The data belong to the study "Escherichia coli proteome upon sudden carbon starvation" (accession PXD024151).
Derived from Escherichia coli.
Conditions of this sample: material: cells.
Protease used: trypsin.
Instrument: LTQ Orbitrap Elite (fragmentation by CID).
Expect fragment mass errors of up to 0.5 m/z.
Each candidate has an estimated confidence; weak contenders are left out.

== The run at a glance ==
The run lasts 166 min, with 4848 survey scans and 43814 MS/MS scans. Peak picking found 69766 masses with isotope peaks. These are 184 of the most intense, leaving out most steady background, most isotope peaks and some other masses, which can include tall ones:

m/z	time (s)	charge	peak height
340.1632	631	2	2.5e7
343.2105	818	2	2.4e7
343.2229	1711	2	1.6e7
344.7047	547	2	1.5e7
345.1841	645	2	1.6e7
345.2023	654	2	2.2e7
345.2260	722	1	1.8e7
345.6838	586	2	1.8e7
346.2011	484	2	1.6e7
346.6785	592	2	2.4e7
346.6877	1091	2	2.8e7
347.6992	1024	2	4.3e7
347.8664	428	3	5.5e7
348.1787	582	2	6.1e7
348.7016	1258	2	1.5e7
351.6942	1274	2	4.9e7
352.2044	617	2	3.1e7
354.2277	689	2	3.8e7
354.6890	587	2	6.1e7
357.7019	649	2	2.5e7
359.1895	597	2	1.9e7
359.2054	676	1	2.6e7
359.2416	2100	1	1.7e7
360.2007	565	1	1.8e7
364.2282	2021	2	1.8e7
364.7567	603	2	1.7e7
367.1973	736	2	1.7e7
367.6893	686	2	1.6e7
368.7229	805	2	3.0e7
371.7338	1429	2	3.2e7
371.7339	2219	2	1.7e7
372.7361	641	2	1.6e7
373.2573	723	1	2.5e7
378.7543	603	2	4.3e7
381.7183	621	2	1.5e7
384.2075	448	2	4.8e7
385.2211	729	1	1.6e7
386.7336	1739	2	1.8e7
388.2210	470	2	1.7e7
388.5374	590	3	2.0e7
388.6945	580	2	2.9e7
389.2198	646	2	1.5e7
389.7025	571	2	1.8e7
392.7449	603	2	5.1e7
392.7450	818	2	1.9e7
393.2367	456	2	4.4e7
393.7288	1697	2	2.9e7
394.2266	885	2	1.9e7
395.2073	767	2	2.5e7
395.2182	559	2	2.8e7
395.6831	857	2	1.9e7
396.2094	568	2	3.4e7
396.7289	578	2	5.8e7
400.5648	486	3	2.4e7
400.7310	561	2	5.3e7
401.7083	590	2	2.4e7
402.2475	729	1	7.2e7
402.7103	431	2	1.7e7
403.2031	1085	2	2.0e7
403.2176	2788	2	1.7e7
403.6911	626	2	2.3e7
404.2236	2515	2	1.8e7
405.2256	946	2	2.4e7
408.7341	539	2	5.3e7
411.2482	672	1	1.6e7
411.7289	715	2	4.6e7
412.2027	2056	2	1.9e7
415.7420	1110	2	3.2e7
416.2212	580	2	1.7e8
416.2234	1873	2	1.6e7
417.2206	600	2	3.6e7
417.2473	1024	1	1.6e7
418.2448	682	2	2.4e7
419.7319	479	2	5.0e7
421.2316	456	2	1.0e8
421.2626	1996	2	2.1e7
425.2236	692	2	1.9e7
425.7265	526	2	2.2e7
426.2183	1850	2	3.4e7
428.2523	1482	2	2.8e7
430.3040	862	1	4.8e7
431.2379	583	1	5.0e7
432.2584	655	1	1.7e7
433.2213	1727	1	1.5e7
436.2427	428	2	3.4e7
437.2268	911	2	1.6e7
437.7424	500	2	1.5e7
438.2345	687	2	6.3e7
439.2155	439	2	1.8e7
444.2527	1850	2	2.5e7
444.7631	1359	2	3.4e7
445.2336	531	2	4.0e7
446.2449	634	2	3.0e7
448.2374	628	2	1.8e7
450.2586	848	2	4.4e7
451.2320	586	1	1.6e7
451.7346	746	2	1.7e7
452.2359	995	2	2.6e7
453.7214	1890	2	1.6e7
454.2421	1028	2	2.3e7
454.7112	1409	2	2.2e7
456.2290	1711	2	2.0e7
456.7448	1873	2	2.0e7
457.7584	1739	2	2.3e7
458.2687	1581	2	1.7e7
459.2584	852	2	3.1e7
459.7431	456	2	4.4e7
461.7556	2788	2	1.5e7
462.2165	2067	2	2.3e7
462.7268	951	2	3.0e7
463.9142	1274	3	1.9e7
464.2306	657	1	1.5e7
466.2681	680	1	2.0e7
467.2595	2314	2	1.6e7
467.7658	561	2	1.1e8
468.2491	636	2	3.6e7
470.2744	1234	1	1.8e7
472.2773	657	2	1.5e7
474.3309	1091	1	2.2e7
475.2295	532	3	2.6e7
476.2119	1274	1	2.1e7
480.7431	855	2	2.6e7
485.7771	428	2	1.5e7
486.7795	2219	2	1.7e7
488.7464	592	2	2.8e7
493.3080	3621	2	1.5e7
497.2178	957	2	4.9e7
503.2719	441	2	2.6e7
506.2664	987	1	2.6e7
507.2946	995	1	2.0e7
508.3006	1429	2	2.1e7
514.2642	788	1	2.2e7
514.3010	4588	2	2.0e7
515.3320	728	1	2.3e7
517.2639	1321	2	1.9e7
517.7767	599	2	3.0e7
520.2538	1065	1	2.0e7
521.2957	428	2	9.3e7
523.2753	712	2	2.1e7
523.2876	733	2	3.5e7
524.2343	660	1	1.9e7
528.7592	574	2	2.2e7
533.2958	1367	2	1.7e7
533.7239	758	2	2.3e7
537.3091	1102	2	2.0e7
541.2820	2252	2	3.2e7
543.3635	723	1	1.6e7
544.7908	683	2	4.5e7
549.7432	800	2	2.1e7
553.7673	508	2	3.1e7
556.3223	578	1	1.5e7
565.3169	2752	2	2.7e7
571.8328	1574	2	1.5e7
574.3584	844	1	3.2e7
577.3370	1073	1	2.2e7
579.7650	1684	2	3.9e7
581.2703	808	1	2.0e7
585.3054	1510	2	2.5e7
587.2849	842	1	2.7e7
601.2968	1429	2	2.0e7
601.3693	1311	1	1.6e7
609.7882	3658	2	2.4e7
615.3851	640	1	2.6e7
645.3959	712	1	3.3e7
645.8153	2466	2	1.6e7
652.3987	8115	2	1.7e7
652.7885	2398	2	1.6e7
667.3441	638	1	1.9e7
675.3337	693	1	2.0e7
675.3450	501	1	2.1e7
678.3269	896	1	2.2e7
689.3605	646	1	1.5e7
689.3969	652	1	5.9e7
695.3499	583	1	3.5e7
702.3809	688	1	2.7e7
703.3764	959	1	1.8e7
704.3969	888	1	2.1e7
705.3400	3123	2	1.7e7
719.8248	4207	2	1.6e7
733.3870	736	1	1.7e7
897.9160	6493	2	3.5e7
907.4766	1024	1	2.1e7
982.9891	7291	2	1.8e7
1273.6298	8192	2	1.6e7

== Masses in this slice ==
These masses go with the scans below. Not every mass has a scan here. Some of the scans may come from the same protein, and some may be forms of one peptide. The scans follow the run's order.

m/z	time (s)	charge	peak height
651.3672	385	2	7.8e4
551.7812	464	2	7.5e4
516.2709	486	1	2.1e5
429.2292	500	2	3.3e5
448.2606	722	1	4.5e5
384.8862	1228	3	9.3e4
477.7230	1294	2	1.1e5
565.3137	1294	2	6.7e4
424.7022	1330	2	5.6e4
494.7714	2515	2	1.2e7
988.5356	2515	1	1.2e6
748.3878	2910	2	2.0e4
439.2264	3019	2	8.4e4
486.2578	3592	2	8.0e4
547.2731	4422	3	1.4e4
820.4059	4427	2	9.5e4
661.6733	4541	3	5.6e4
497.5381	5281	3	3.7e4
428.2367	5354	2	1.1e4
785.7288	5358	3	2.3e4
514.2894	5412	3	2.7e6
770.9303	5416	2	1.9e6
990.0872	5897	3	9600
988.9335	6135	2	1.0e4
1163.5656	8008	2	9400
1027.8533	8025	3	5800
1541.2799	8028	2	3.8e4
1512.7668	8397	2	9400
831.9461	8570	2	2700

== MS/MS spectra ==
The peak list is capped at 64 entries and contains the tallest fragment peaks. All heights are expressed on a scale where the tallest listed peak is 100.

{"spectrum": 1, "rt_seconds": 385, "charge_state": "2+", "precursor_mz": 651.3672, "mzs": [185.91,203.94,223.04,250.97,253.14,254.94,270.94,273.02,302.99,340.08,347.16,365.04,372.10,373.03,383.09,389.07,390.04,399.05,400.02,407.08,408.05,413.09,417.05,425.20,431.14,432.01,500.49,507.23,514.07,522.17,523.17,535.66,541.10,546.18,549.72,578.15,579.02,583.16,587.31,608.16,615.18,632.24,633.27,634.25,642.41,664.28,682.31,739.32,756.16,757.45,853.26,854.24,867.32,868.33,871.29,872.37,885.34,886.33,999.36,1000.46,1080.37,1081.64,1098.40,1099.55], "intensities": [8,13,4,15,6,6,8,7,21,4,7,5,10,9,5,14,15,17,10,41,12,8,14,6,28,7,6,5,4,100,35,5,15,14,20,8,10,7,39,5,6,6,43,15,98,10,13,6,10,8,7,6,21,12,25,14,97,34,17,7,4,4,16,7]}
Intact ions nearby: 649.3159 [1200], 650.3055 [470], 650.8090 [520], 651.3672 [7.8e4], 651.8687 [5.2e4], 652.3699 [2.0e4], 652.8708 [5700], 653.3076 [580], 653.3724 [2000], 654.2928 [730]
Marked peaks:
642.41: precursor-H2O^2
885.34: y8
886.33: y8 iso1
431.14: y4
871.29: b9
302.99: y3
867.32: y8-H2O
549.72: b11^2
999.36: b10
399.05: b5-H2O
1098.40: b11
546.18: y5
872.37: b9 iso1
417.05: b5
389.07: a5
203.94: y2 or a3
756.16: b8
413.09: y4-H2O
185.91: y2-H2O
270.94: b4-H2O
853.26: b9-H2O
432.01: y4 iso1
1000.46: b10 iso1
1099.55: b11 iso1
739.32: b8-NH3
507.23: y9^2
535.66: y10^2
514.07: b6
1080.37: b11-H2O
Matches: {"SGSGKPNKDKVGK": "firm, 99%"}

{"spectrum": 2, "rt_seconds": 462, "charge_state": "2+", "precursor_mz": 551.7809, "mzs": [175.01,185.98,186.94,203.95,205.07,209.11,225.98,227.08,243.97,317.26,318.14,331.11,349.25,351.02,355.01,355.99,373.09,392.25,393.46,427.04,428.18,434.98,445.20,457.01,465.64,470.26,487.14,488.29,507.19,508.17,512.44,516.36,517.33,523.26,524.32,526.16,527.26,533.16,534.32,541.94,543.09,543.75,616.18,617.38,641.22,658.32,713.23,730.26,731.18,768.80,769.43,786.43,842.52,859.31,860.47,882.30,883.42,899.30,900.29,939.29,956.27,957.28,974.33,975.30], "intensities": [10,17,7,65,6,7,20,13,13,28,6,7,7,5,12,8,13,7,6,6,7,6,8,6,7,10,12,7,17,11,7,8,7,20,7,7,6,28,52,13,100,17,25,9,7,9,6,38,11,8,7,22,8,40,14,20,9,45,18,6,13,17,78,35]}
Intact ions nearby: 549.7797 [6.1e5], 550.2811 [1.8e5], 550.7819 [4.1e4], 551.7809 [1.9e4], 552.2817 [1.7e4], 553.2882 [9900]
Marked peaks:
543.09: precursor-H2O^2
974.33: y9
203.95: y2
899.30: b8
859.31: y8
730.26: y7
975.30: y9 iso1
616.18: y6
882.30: b8-NH3
225.98: b2-H2O
900.29: b8 iso1
957.28: y9-NH3
185.98: y2-H2O
860.47: y8 iso1
956.27: b9
373.09: b3
243.97: b2
355.01: b3-H2O
487.14: b4
731.18: y7 iso1
883.42: b8-NH3 iso1
617.38: y6 iso1
445.20: y4
526.16: b5-H2O
428.18: y4-NH3
641.22: b6-NH3
939.29: b9-NH3
713.23: y7-NH3
Matches: {"KDENGNQIGK": "firm, 99%"}

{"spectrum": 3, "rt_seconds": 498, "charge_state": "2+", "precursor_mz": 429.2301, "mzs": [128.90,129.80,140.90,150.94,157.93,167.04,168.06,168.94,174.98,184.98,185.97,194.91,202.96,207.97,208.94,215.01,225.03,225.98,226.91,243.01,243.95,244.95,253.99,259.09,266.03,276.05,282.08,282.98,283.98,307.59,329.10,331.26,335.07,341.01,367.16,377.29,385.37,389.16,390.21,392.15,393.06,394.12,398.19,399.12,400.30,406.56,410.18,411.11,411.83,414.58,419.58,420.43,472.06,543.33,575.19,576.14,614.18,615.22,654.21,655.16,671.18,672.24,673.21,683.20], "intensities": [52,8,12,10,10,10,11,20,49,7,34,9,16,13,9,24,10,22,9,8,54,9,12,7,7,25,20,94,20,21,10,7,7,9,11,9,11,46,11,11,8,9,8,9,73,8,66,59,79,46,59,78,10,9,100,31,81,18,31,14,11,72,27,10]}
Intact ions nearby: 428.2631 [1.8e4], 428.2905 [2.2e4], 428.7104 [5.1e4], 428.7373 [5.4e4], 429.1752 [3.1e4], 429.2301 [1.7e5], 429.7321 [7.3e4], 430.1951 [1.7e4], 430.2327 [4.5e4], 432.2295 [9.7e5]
Marked peaks:
575.19: y5
282.98: b3
420.43: precursor-H2O^2
672.24: y6
174.98: y1
389.16: y3
185.97: b2
576.14: y5 iso1
673.21: y6 iso1
276.05: y2
168.94: b2-NH3
390.21: y3 iso1
168.06: b2-H2O
683.20: b7
157.93: a2 or y1-NH3
266.03: b3-NH3
259.09: y2-NH3
Matches: {"GKN[Ammonia-loss]GELTR": "good, 90%"}

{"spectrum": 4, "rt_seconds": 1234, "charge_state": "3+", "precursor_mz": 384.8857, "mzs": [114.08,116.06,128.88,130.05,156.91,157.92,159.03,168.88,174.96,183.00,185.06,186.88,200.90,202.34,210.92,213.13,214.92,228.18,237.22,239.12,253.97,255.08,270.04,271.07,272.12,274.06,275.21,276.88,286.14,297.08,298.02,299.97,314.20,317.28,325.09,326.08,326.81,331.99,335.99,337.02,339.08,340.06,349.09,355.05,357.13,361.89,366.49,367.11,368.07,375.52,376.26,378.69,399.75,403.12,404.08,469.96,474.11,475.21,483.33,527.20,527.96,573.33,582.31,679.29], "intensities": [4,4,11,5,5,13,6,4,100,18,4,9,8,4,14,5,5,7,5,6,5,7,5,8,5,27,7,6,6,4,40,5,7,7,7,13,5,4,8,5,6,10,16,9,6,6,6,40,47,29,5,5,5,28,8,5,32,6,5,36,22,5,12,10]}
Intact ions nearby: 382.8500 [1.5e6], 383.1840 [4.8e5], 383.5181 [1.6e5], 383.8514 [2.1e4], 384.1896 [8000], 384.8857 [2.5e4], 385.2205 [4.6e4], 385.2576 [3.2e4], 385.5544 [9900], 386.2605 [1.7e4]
Marked peaks:
174.96: y1
474.11: y4
375.52: b8^2
403.12: y3
183.00: a2
210.92: b2
157.92: y1-NH3
679.29: b7
340.06: b7^2
271.07: y2-NH3
404.08: y3 iso1
475.21: y4 iso1
270.04: y2-H2O
Matches: {"[Gln->pyro-Glu]-QVIGQVAADLR": "good, 85%"}

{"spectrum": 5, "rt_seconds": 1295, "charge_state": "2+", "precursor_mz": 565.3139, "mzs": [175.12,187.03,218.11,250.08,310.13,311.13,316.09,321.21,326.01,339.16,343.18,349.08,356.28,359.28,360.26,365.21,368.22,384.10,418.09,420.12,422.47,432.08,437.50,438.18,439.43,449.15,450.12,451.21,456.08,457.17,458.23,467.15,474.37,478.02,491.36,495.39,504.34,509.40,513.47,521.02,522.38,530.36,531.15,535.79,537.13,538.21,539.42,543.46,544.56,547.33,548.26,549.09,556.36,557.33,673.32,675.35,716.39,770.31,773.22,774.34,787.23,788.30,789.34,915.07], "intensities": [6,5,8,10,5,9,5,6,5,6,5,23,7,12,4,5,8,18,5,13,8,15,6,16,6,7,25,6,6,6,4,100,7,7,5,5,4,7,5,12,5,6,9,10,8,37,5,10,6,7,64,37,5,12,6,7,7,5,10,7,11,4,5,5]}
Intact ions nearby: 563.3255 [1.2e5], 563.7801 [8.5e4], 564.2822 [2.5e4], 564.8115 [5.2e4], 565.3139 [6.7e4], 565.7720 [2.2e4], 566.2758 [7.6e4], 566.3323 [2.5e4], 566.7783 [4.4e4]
Marked peaks: -
Matches: unknown

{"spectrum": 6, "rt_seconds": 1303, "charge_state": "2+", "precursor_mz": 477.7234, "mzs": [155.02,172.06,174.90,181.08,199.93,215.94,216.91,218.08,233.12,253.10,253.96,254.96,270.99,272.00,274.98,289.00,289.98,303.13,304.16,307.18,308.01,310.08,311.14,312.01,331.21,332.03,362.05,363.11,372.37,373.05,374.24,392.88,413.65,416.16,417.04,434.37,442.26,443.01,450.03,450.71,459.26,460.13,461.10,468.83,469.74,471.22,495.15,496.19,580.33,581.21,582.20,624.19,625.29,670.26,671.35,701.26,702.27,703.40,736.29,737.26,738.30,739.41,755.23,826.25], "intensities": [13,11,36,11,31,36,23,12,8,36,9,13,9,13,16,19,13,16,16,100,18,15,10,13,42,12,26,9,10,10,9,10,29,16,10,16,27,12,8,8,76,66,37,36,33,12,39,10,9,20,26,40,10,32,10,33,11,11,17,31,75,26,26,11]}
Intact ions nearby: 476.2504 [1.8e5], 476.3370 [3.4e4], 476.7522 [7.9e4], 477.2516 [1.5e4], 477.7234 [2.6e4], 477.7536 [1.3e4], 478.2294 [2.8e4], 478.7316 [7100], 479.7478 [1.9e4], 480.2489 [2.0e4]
Marked peaks:
624.19: y5
495.15: y4
468.83: precursor-H2O^2
199.93: b3
413.65: y7^2
755.23: y6
310.08: y2
172.06: a3
826.25: y7
625.29: y5 iso1
496.19: y4 iso1
Matches: {"GAAMEGQYK": "firm, 99%"}

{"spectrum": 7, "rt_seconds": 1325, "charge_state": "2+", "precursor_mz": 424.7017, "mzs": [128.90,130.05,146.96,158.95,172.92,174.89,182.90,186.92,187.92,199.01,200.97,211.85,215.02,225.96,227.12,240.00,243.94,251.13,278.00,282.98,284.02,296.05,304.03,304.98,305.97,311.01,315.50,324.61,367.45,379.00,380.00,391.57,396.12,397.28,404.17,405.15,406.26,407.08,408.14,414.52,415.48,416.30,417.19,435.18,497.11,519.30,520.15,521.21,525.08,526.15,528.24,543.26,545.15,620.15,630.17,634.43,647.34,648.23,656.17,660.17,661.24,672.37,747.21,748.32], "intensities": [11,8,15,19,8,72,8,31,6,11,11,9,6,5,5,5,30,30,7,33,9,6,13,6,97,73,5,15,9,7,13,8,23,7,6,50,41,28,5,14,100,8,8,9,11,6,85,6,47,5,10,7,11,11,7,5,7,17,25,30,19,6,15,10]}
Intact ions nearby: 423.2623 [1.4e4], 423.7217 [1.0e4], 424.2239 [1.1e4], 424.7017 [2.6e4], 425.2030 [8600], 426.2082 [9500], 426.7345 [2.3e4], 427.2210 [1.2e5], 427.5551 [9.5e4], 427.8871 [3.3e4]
Marked peaks:
415.48: precursor-H2O^2
305.97: y2
520.15: y4
311.01: b4-H2O
174.89: y1
405.15: y3
656.17: b7-H2O
648.23: y6
324.61: y6^2
200.97: b2
182.90: b2-H2O
172.92: a2
543.26: b6
630.17: y6-H2O
296.05: y5^2
521.21: y4 iso1
240.00: b3-H2O
Matches: {"EAGADVMR": "firm, 99%"}

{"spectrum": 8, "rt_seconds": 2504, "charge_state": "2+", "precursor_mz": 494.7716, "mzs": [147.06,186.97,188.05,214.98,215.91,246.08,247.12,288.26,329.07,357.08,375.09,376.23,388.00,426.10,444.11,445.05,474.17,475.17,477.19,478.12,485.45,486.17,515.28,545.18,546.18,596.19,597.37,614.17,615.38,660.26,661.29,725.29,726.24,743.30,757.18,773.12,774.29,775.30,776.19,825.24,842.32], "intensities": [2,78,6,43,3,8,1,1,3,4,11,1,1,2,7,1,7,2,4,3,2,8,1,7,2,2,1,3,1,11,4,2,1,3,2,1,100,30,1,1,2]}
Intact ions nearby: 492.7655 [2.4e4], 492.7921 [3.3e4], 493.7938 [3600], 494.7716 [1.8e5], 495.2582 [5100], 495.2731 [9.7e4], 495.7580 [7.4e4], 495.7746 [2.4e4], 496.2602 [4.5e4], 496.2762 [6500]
Marked peaks:
774.29: y7
186.97: a2
214.98: b2
775.30: y7 iso1
375.09: y3
660.26: y6
246.08: y2
545.18: y5
444.11: b4
474.17: y4
661.29: y6 iso1
357.08: y3-H2O
329.07: b3
614.17: b6
743.30: b7
546.18: y5 iso1
842.32: b8
147.06: y1
475.17: y4 iso1
376.23: y3 iso1
445.05: b4 iso1
Matches: {"TLNDAVEVK": "firm, 99%"}

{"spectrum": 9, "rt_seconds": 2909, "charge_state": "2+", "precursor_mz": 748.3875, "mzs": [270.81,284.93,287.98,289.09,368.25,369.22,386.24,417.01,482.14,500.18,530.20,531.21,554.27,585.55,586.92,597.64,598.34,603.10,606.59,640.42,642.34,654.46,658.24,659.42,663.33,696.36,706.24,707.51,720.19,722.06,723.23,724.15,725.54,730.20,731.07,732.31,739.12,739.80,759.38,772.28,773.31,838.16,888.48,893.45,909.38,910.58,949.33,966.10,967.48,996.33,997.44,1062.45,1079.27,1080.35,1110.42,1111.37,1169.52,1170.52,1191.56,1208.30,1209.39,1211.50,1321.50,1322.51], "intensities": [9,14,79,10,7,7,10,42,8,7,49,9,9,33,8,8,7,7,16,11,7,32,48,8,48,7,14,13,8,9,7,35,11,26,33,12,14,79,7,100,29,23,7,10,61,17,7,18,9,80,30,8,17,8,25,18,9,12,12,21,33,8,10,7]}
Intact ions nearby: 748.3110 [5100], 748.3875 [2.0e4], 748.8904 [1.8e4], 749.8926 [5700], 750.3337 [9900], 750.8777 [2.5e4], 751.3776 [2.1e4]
Marked peaks:
772.28: y6
996.33: y8
287.98: y2
909.38: y7
530.20: y4
658.24: y5
663.33: y11^2
417.01: y3
724.15: b7
997.44: y8 iso1
773.31: y6 iso1
1110.42: y9
838.16: b8
1208.30: b11
1111.37: y9 iso1
1079.27: b10
910.58: y7 iso1
606.59: y10^2
739.12: precursor-H2O^2
706.24: b7-H2O
284.93: b3
1321.50: b12
531.21: y4 iso1
720.19: y12^2
1080.35: b10 iso1
659.42: y5 iso1
1211.50: y10
482.14: b5-H2O
949.33: b9-NH3
1322.51: b12 iso1
500.18: b5
Matches: {"GLNTNSHNQLEIR": "firm, 99%"}

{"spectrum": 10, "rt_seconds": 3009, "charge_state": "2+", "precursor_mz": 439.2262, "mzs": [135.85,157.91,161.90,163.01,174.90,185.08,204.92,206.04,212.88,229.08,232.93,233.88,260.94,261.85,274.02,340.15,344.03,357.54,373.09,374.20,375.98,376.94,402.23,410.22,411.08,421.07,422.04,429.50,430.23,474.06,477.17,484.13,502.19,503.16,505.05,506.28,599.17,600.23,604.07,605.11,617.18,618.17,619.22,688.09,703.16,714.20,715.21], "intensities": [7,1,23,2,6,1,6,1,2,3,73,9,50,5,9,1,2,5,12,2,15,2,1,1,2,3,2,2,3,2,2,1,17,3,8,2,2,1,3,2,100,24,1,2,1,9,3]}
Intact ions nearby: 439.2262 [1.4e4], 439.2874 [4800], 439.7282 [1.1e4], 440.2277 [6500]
Marked peaks:
617.18: y5
232.93: a2
260.94: b2
618.17: y5 iso1
161.90: a1
502.19: y4
375.98: b3
373.09: y3
274.02: y2
505.05: b4
135.85: Y immonium
174.90: y1
604.07: b5
503.16: y4 iso1
430.23: precursor-H2O^2
374.20: y3 iso1
376.94: b3 iso1
599.17: y5-H2O
605.11: b5 iso1
Matches: {"[Delta:H(2)C(2)]-YADEVVR": "fair, 80%"}

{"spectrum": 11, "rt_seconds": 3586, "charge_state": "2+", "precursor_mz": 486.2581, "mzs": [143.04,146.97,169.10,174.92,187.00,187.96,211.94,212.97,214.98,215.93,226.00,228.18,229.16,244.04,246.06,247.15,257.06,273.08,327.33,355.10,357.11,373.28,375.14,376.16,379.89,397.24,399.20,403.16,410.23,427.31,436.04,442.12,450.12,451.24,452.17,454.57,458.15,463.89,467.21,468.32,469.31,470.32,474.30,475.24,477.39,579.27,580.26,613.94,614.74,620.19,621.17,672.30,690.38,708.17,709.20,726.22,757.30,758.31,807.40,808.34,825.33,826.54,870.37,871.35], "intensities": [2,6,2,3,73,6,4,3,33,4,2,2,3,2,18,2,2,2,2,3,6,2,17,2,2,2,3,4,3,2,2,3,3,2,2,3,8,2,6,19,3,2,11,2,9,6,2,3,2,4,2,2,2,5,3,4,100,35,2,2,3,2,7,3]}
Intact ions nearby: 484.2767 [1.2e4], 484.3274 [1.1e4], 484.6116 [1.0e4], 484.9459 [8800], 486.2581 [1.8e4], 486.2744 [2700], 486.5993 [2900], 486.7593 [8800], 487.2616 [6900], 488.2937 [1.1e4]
Against scan 8, this peptide measures about 17.03 Da lighter. Shared peaks include that scan's b2, y1, y2, y3 and y4. Moved by the same mass: that scan's b7 to 726.22, b8 to 825.33, y7 to 757.30.
Marked peaks:
757.30: y7
187.00: a2
758.31: y7 iso1
214.98: b2
246.06: y2
375.14: y3
474.30: y4
477.39: precursor-H2O^2
870.37: y8
579.27: b6-H2O
357.11: y3-H2O
146.97: y1
708.17: b7-H2O
726.22: b7
871.35: y8 iso1
825.33: b8
807.40: b8-H2O
376.16: y3 iso1
475.24: y4 iso1
Matches: {"TLN[Ammonia-loss]DAVEVK": "fair, 75%"}

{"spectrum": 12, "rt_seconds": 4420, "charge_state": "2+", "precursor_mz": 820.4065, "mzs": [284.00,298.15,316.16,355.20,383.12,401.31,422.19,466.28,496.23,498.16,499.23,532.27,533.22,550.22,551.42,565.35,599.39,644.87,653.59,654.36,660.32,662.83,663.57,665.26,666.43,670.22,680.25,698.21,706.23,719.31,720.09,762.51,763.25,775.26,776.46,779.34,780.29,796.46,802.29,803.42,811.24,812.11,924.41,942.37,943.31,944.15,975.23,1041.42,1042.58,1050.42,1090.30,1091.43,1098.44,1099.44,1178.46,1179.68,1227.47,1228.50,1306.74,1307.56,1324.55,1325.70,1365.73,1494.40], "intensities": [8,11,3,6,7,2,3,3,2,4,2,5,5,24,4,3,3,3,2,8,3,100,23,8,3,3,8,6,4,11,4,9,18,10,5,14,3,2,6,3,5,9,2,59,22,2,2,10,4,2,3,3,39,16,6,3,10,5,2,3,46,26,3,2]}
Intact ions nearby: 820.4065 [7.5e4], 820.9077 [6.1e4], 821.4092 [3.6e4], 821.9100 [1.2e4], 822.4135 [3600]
Marked peaks:
662.83: y11^2
942.37: y7
1324.55: y11
1098.44: y9
1325.70: y11 iso1
550.22: y4
943.31: y7 iso1
763.25: y13^2
1099.44: y9 iso1
779.34: y6
719.31: y12^2
298.15: b3-H2O
1227.47: y10
1041.42: y8
812.11: precursor-NH3^2
665.26: y5
680.25: b7-H2O
698.21: b7
532.27: y4-H2O
1228.50: y10 iso1
551.42: y4 iso1
1042.58: y8 iso1
1090.30: b10
422.19: y3
670.22: a7
316.16: b3
1307.56: y11-NH3
780.29: y6 iso1
1091.43: b10 iso1
666.43: y5 iso1
975.23: b9
924.41: y7-H2O
Matches: {"DSLPEGVYNDQFKK": "firm, 99%"}

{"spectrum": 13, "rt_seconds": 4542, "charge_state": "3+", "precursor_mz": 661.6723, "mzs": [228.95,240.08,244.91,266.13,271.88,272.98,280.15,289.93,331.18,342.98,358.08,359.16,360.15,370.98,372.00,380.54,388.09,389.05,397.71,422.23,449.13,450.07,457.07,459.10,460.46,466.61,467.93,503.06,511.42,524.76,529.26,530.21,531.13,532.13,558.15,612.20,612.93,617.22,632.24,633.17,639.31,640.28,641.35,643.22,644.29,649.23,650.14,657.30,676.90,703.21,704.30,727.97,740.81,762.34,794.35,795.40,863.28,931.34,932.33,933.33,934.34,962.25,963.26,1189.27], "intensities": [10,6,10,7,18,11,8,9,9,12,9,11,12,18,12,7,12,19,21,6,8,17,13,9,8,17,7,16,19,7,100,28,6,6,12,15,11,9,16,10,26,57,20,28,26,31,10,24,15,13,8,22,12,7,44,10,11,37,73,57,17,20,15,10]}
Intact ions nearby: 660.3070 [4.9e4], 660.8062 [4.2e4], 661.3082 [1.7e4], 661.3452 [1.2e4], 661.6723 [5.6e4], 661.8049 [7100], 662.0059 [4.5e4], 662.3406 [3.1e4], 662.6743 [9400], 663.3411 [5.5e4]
Marked peaks:
529.26: y5
640.28: y6-NH3
794.35: y7
530.21: y5 iso1
639.31: y6-H2O
657.30: y6
727.97: b13^2
397.71: y7^2
962.25: b8
641.35: y6-NH3 iso1
511.42: y10^2
503.06: b4
632.24: b5
963.26: b8 iso1
612.20: y12^2
388.09: b3
740.81: y14^2
360.15: a3
359.16: y3
795.40: y7 iso1
380.54: b6^2
Matches: {"[Gln->pyro-Glu]-QYLDEKSDGAVHQGIIAR": "firm, 99%"}

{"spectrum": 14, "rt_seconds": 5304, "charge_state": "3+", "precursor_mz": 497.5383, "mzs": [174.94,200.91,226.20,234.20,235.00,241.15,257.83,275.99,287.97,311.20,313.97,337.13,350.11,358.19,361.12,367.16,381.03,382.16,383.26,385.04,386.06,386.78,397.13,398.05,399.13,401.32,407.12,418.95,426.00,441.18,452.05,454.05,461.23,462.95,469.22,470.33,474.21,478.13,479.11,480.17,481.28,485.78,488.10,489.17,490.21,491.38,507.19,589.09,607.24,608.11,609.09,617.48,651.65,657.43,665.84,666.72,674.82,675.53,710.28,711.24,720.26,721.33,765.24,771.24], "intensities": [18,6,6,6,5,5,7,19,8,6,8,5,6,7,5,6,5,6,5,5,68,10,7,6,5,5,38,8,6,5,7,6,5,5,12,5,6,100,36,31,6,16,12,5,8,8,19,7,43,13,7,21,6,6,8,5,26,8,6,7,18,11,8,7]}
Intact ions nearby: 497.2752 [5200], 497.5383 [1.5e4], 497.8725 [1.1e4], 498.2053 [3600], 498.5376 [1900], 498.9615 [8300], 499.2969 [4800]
Marked peaks:
478.13: y4
386.06: b8^2
607.24: y5
407.12: y3
479.11: y4 iso1
674.82: y12^2
617.48: y11^2
275.99: y2
507.19: b10^2
174.94: y1
720.26: y6
721.33: y6 iso1
490.21: b5
710.28: y13^2
Matches: {"AADMTGADIEAMTR plus a calcium ion in place of two protons (+37.947 Da), site not determined": "good, 90%"}

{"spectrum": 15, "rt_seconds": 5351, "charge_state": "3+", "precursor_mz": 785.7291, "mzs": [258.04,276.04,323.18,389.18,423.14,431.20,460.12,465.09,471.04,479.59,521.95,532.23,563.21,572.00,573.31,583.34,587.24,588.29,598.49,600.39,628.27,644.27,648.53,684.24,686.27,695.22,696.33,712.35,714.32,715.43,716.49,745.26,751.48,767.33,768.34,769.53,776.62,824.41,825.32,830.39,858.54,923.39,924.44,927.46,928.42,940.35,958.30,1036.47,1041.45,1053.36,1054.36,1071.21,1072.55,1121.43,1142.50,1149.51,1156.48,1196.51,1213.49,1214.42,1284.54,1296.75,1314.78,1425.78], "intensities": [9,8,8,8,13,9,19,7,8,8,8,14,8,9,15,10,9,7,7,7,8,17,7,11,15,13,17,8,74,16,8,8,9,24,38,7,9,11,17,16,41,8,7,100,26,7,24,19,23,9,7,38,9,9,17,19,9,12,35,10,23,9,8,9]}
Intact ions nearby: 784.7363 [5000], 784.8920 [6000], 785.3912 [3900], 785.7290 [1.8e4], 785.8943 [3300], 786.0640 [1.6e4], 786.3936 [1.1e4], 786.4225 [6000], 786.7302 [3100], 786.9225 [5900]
Marked peaks:
927.46: y9
1213.49: y12
928.42: y9 iso1
958.30: b9
1284.54: y13
1041.45: y10
460.12: y4
644.27: y6
1142.50: b11
830.39: y8
573.31: y5
423.14: b8^2
1196.51: y12-NH3
1214.42: y12 iso1
572.00: b11^2
1156.48: y11
258.04: b2 or y2-H2O
1053.36: b10-H2O
389.18: y3
276.04: y2
628.27: b6
479.59: b9^2
600.39: b12^2
940.35: b9-H2O
Matches: {"EKGAQNGC[Carbamidomethyl]IIAGDNPDAALALEK": "firm, 99%"}

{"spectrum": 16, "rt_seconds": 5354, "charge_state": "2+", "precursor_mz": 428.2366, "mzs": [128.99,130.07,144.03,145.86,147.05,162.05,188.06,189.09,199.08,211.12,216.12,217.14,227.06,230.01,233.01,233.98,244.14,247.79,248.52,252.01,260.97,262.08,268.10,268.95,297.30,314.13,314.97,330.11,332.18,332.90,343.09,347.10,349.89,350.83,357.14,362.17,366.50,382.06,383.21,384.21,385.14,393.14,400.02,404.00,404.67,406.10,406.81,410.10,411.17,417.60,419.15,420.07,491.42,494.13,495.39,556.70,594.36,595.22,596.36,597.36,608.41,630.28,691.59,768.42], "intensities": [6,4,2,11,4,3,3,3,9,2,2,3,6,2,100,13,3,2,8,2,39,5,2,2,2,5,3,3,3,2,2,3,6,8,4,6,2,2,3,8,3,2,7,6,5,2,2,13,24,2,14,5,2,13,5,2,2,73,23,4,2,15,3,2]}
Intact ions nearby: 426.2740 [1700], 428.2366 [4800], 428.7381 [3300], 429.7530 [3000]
Marked peaks: -
Matches: no peptide assigned

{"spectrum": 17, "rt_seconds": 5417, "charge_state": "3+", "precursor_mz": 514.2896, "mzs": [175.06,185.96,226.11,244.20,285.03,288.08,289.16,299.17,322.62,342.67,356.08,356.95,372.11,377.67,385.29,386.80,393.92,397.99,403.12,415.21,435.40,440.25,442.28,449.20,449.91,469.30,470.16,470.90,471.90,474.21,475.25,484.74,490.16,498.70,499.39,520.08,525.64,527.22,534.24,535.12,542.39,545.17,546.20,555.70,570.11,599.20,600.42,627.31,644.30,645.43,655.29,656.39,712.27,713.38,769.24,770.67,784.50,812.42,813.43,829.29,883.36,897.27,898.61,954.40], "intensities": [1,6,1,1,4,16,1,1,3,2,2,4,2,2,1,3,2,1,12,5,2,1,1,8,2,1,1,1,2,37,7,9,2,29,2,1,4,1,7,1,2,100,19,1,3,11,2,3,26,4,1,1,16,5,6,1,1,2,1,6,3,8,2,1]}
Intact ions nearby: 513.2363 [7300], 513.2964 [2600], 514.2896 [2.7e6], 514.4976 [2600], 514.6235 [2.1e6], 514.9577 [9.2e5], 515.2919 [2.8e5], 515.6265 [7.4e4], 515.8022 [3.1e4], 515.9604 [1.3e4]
Relative to scan 4, the neutral mass is about 388.21 Da heavier. The peaks in common include that scan's y3 and y4. Moved by the same mass, divided by the ion's charge: scan 4's b2 to 599.20 (b6 here), b7^2 to 534.24 (b11^2 here).
Marked peaks:
545.17: y5
474.21: y4
498.70: b10^2
644.30: y6
546.20: y5 iso1
712.27: b7
288.08: y2
403.12: y3
599.20: b6
897.27: b9
449.20: b9^2
475.25: y4 iso1
534.24: b11^2
829.29: y8
769.24: b8
415.21: y8^2
713.38: b7 iso1
645.43: y6 iso1
322.62: y6^2
386.80: y7^2
372.11: b4
Matches: {"GADKQVIGQVAADLR": "firm, 99%"}

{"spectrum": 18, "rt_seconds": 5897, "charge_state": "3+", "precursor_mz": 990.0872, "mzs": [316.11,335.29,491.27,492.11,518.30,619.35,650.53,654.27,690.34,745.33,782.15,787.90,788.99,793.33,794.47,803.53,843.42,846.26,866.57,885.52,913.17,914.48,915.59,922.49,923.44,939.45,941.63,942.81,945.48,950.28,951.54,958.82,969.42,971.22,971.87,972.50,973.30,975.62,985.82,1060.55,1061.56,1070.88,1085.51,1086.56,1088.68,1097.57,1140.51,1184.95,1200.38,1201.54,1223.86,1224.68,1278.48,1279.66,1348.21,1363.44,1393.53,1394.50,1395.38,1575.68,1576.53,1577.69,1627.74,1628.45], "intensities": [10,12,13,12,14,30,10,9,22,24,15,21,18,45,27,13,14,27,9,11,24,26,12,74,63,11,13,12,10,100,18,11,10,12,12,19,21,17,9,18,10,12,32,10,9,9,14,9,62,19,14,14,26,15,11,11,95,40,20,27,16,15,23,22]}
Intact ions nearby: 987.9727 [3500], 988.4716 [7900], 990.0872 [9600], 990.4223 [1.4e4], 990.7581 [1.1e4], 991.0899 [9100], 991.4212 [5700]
Marked peaks:
1393.53: b12
922.49: y9
1200.38: y11
793.33: y8
1394.50: b12 iso1
1085.51: y10
619.35: y6
1575.68: y14
794.47: y8 iso1
846.26: y15^2
1278.48: b11
914.48: b8
690.34: y7
1201.54: y11 iso1
1576.53: y14 iso1
1279.66: b11 iso1
518.30: y5
843.42: b7
803.53: b14^2
915.59: b8 iso1
1363.44: y12
1086.56: y10 iso1
316.11: b3-H2O
1097.57: b10-H2O
1088.68: b18^2
Matches: {"AVYFPHQASNYDPDYDYECATQDGAK": "good, 90%"}

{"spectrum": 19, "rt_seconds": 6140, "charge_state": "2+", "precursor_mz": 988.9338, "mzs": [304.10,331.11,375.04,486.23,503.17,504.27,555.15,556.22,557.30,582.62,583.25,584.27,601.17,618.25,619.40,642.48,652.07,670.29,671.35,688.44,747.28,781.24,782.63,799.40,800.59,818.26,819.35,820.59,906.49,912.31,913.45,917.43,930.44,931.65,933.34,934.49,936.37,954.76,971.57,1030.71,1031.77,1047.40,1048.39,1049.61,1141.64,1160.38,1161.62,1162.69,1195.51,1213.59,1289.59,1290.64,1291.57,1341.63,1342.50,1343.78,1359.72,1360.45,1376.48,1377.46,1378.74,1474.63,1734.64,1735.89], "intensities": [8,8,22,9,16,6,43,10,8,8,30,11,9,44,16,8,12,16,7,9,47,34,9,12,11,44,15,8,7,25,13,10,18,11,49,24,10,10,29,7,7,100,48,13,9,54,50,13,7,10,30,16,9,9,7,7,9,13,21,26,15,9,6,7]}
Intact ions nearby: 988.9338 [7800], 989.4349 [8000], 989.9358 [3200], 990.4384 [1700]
Marked peaks:
1047.40: y9
1160.38: y10
933.34: y8
1048.39: y9 iso1
747.28: y6
618.25: y5
818.26: y7
1289.59: y11
583.25: b6-H2O
912.31: b9-H2O
934.49: y8 iso1
375.04: y3
1376.48: y12
930.44: b9
619.40: y5 iso1
670.29: b7-H2O
1290.64: y11 iso1
503.17: y4
819.35: y7 iso1
913.45: b9-H2O iso1
799.40: b8-H2O
1213.59: b12-NH3
486.23: y4-NH3
1474.63: b14
688.44: b7
1341.63: b13-H2O
1359.72: b13
601.17: b6
304.10: y2
504.27: y4 iso1
1734.64: y16
Matches: {"EIGN[Ammonia-loss]GFSELNDAEDQAER": "fair, 65%"}

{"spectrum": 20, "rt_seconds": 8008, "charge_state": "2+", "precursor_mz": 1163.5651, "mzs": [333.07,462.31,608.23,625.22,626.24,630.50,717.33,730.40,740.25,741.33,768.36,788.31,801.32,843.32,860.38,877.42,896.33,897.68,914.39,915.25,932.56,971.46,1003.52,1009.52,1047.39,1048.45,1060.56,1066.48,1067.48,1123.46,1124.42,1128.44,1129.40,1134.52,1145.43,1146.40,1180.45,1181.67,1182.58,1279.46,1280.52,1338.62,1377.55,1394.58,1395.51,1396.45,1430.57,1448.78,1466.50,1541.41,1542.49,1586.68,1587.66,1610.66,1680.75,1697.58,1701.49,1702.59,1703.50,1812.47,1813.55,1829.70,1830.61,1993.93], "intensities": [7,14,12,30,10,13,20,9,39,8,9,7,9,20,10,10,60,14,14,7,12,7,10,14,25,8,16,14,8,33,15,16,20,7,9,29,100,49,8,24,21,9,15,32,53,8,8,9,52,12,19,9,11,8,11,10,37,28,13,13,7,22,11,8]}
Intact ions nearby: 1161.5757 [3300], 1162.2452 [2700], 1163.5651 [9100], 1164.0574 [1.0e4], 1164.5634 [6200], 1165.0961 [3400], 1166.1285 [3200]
Marked peaks:
1180.45: y12
896.33: y8
740.25: y6
1701.49: y16
1123.46: y11
1394.58: y14
625.22: y5
1146.40: b10
1702.59: y16 iso1
1047.39: b9
1279.46: y13
1829.70: y17
1280.52: y13 iso1
1129.40: b10-NH3
1128.44: b10-H2O
1124.42: y11 iso1
1377.55: y14-NH3
462.31: y4
1009.52: y9
1066.48: y10
914.39: b8-H2O
932.56: b8
608.23: b6-NH3
1587.66: b16 iso1
1830.61: y17 iso1
626.24: y5 iso1
1586.68: b16
768.36: b7-NH3
1993.93: b19
741.33: y6 iso1
1430.57: b14
1067.48: y10 iso1
333.07: y3
Matches: {"LGVNIQC[Carbamidomethyl]FDVGGGLGVDYEGTR": "firm, 99%"}

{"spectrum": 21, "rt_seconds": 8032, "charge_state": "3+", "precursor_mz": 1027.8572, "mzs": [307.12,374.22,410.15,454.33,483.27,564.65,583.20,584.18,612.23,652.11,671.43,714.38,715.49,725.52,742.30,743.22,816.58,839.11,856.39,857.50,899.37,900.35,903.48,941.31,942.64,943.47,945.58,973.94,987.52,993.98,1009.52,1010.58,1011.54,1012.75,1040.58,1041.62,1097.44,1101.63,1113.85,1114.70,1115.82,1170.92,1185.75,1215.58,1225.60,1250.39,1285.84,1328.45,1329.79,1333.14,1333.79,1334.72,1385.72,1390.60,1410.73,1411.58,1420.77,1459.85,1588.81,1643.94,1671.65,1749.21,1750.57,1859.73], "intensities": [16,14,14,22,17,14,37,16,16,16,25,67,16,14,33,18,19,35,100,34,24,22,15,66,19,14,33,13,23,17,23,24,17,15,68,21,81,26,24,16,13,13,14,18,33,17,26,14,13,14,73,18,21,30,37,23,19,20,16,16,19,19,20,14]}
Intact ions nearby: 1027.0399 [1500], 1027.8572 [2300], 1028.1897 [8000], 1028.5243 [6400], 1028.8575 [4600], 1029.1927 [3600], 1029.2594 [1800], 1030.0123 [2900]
Marked peaks:
856.39: b9
1097.44: y9
1333.79: b14
1040.58: y8 or b11
714.38: y5
941.31: y7
583.20: y4
1410.73: y12
857.50: b9 iso1
1225.60: y10
742.30: b8
1390.60: b15
671.43: b7
1113.85: y21^2
1411.58: y12 iso1
454.33: y3
1420.77: y28^2
743.22: b8 iso1
1334.72: b14 iso1
483.27: b5
1250.39: b26^2
307.12: y2
584.18: y4 iso1
715.49: y5 iso1
725.52: b8-NH3
1170.92: y22^2
Matches: {"LQVAAGMANPSPPVGPALGQQGVNIMEFC[Carbamidomethyl]K": "firm, 99%"}

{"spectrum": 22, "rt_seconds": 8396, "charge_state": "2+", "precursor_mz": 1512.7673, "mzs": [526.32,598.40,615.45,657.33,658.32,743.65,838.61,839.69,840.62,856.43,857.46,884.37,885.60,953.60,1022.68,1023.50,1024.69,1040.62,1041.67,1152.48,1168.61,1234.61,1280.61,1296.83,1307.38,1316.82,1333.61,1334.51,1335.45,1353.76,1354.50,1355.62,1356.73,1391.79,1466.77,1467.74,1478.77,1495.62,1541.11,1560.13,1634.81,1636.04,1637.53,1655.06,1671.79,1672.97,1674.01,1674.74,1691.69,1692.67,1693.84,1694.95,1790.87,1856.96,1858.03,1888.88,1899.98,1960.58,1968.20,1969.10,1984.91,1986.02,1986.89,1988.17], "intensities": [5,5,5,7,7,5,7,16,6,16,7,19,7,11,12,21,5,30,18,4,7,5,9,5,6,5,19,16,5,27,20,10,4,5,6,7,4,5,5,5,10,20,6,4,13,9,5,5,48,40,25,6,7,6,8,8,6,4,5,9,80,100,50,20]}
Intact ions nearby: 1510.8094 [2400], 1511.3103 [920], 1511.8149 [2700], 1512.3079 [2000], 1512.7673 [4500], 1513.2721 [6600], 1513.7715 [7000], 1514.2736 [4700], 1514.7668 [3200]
Compared with scan 21, this peptide measures about 57.03 Da lighter. Shared peaks include that scan's b9 and b14. Moved by the same mass: that scan's y4 to 526.32, y5 to 657.33, y7 to 884.37, y10 to 1168.61, y12 to 1353.76.
Marked peaks:
1986.02: y19 iso1
1984.91: y19
1691.69: y16
1692.67: y16 iso1
1040.62: y9 or b11
1353.76: y12
1023.50: b11-NH3
1333.61: b14
884.37: y7
856.43: b9
1334.51: b14 iso1
1671.79: b18
1022.68: b11-H2O
953.60: b10
1634.81: y15
1672.97: b18 iso1
1858.03: b20 iso1
1168.61: y10
857.46: b9 iso1
1790.87: y17
1467.74: y13 iso1
838.61: b9-H2O
657.33: y5
1856.96: b20
1466.77: y13
1307.38: y26^2
1296.83: y11
1316.82: b14-NH3
1234.61: b13
1024.69: b11-NH3 iso1
526.32: y4
1674.74: y16-NH3
Matches: {"LQVAAGMANPSPPVGPALGQQGVNIMEFCK": "firm, 99%"}

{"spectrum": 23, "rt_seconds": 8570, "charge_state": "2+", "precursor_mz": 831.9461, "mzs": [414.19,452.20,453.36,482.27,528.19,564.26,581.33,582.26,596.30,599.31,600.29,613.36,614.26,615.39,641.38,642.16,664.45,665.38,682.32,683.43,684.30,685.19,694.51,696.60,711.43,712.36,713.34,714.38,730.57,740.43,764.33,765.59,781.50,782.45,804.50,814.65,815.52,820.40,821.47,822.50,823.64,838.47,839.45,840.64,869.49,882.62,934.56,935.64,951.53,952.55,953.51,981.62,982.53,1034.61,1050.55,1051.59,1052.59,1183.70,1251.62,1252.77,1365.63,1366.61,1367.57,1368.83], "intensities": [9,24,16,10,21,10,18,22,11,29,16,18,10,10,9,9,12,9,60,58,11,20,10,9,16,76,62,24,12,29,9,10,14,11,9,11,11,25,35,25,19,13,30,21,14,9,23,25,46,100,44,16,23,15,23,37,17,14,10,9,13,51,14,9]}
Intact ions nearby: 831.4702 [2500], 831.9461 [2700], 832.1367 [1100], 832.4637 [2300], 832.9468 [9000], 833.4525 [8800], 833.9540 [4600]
Marked peaks:
712.36: b7
682.32: y6
951.53: y9
820.40: y8-H2O
452.20: y4
1050.55: y10
613.36: b6
581.33: y5
981.62: b10
781.50: y7
838.47: y8
1365.63: y13
596.30: b6-NH3
1251.62: b13-NH3 or y12-NH3
482.27: b5
564.26: y5-NH3
764.33: y7-NH3
Matches: {"ALLN[Ammonia-loss]SMVIGVTEGFTK": "fair, 65%"}

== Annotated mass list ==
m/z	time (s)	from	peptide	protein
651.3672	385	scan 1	SGSGKPNKDKVGK	rplK
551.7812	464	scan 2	KDENGNQIGK	yffS
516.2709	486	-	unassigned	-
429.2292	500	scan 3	GKN[Ammonia-loss]GELTR	rplF
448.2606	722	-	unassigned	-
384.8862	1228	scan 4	[Gln->pyro-Glu]-QVIGQVAADLR	rplF
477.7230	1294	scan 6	GAAMEGQYK	yffS
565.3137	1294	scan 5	unassigned	-
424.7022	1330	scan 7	EAGADVMR	ltaE
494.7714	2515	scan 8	TLNDAVEVK	rplF
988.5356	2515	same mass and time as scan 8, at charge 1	TLNDAVEVK	rplF
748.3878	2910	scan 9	GLNTNSHNQLEIR	degS
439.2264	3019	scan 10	[Delta:H(2)C(2)]-YADEVVR (uncertain)	rplF, if the peptide is right
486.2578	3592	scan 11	TLN[Ammonia-loss]DAVEVK (uncertain)	rplF, if the peptide is right
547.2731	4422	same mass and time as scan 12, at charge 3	DSLPEGVYNDQFKK	lysU
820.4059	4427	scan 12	DSLPEGVYNDQFKK	lysU
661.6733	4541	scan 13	[Gln->pyro-Glu]-QYLDEKSDGAVHQGIIAR	rlmB
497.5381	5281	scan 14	AADMTGADIEAMTR, carrying a calcium ion in place of two protons (+37.947 Da) at an undetermined site	rplK
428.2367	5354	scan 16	unassigned	-
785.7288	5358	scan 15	EKGAQNGC[Carbamidomethyl]IIAGDNPDAALALEK	carA
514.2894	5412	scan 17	GADKQVIGQVAADLR	rplF
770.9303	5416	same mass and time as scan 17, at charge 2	GADKQVIGQVAADLR	rplF
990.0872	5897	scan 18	AVYFPHQASNYDPDYDYECATQDGAK	bamA
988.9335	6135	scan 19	EIGN[Ammonia-loss]GFSELNDAEDQAER (uncertain)	lysU, if the peptide is right
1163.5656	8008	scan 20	LGVNIQC[Carbamidomethyl]FDVGGGLGVDYEGTR	speA
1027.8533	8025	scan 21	LQVAAGMANPSPPVGPALGQQGVNIMEFC[Carbamidomethyl]K	rplK
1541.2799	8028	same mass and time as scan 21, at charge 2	LQVAAGMANPSPPVGPALGQQGVNIMEFC[Carbamidomethyl]K	rplK
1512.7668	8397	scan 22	LQVAAGMANPSPPVGPALGQQGVNIMEFCK	rplK
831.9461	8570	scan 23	ALLN[Ammonia-loss]SMVIGVTEGFTK (uncertain)	rplF, if the peptide is right

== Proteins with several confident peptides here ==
- Scans 1, 14, 21 and 22: 3 peptides of Large ribosomal subunit protein uL11 (rplK, P0A7J9). These scans cover residues 11-40, 88-100 and 114-127 of its 142 residues.
- Scans 2 and 6: 2 peptides of Uncharacterized protein YffS (yffS, P76550). These scans cover residues 13-21 and 239-248 of its 269 residues.
- Scans 3, 4, 8 and 17: 4 peptides of Large ribosomal subunit protein uL6 (rplF, P0AG57). These scans cover residues 28-44 and 135-149 of its 177 residues. Scans 10, 11 and 23 may belong here too.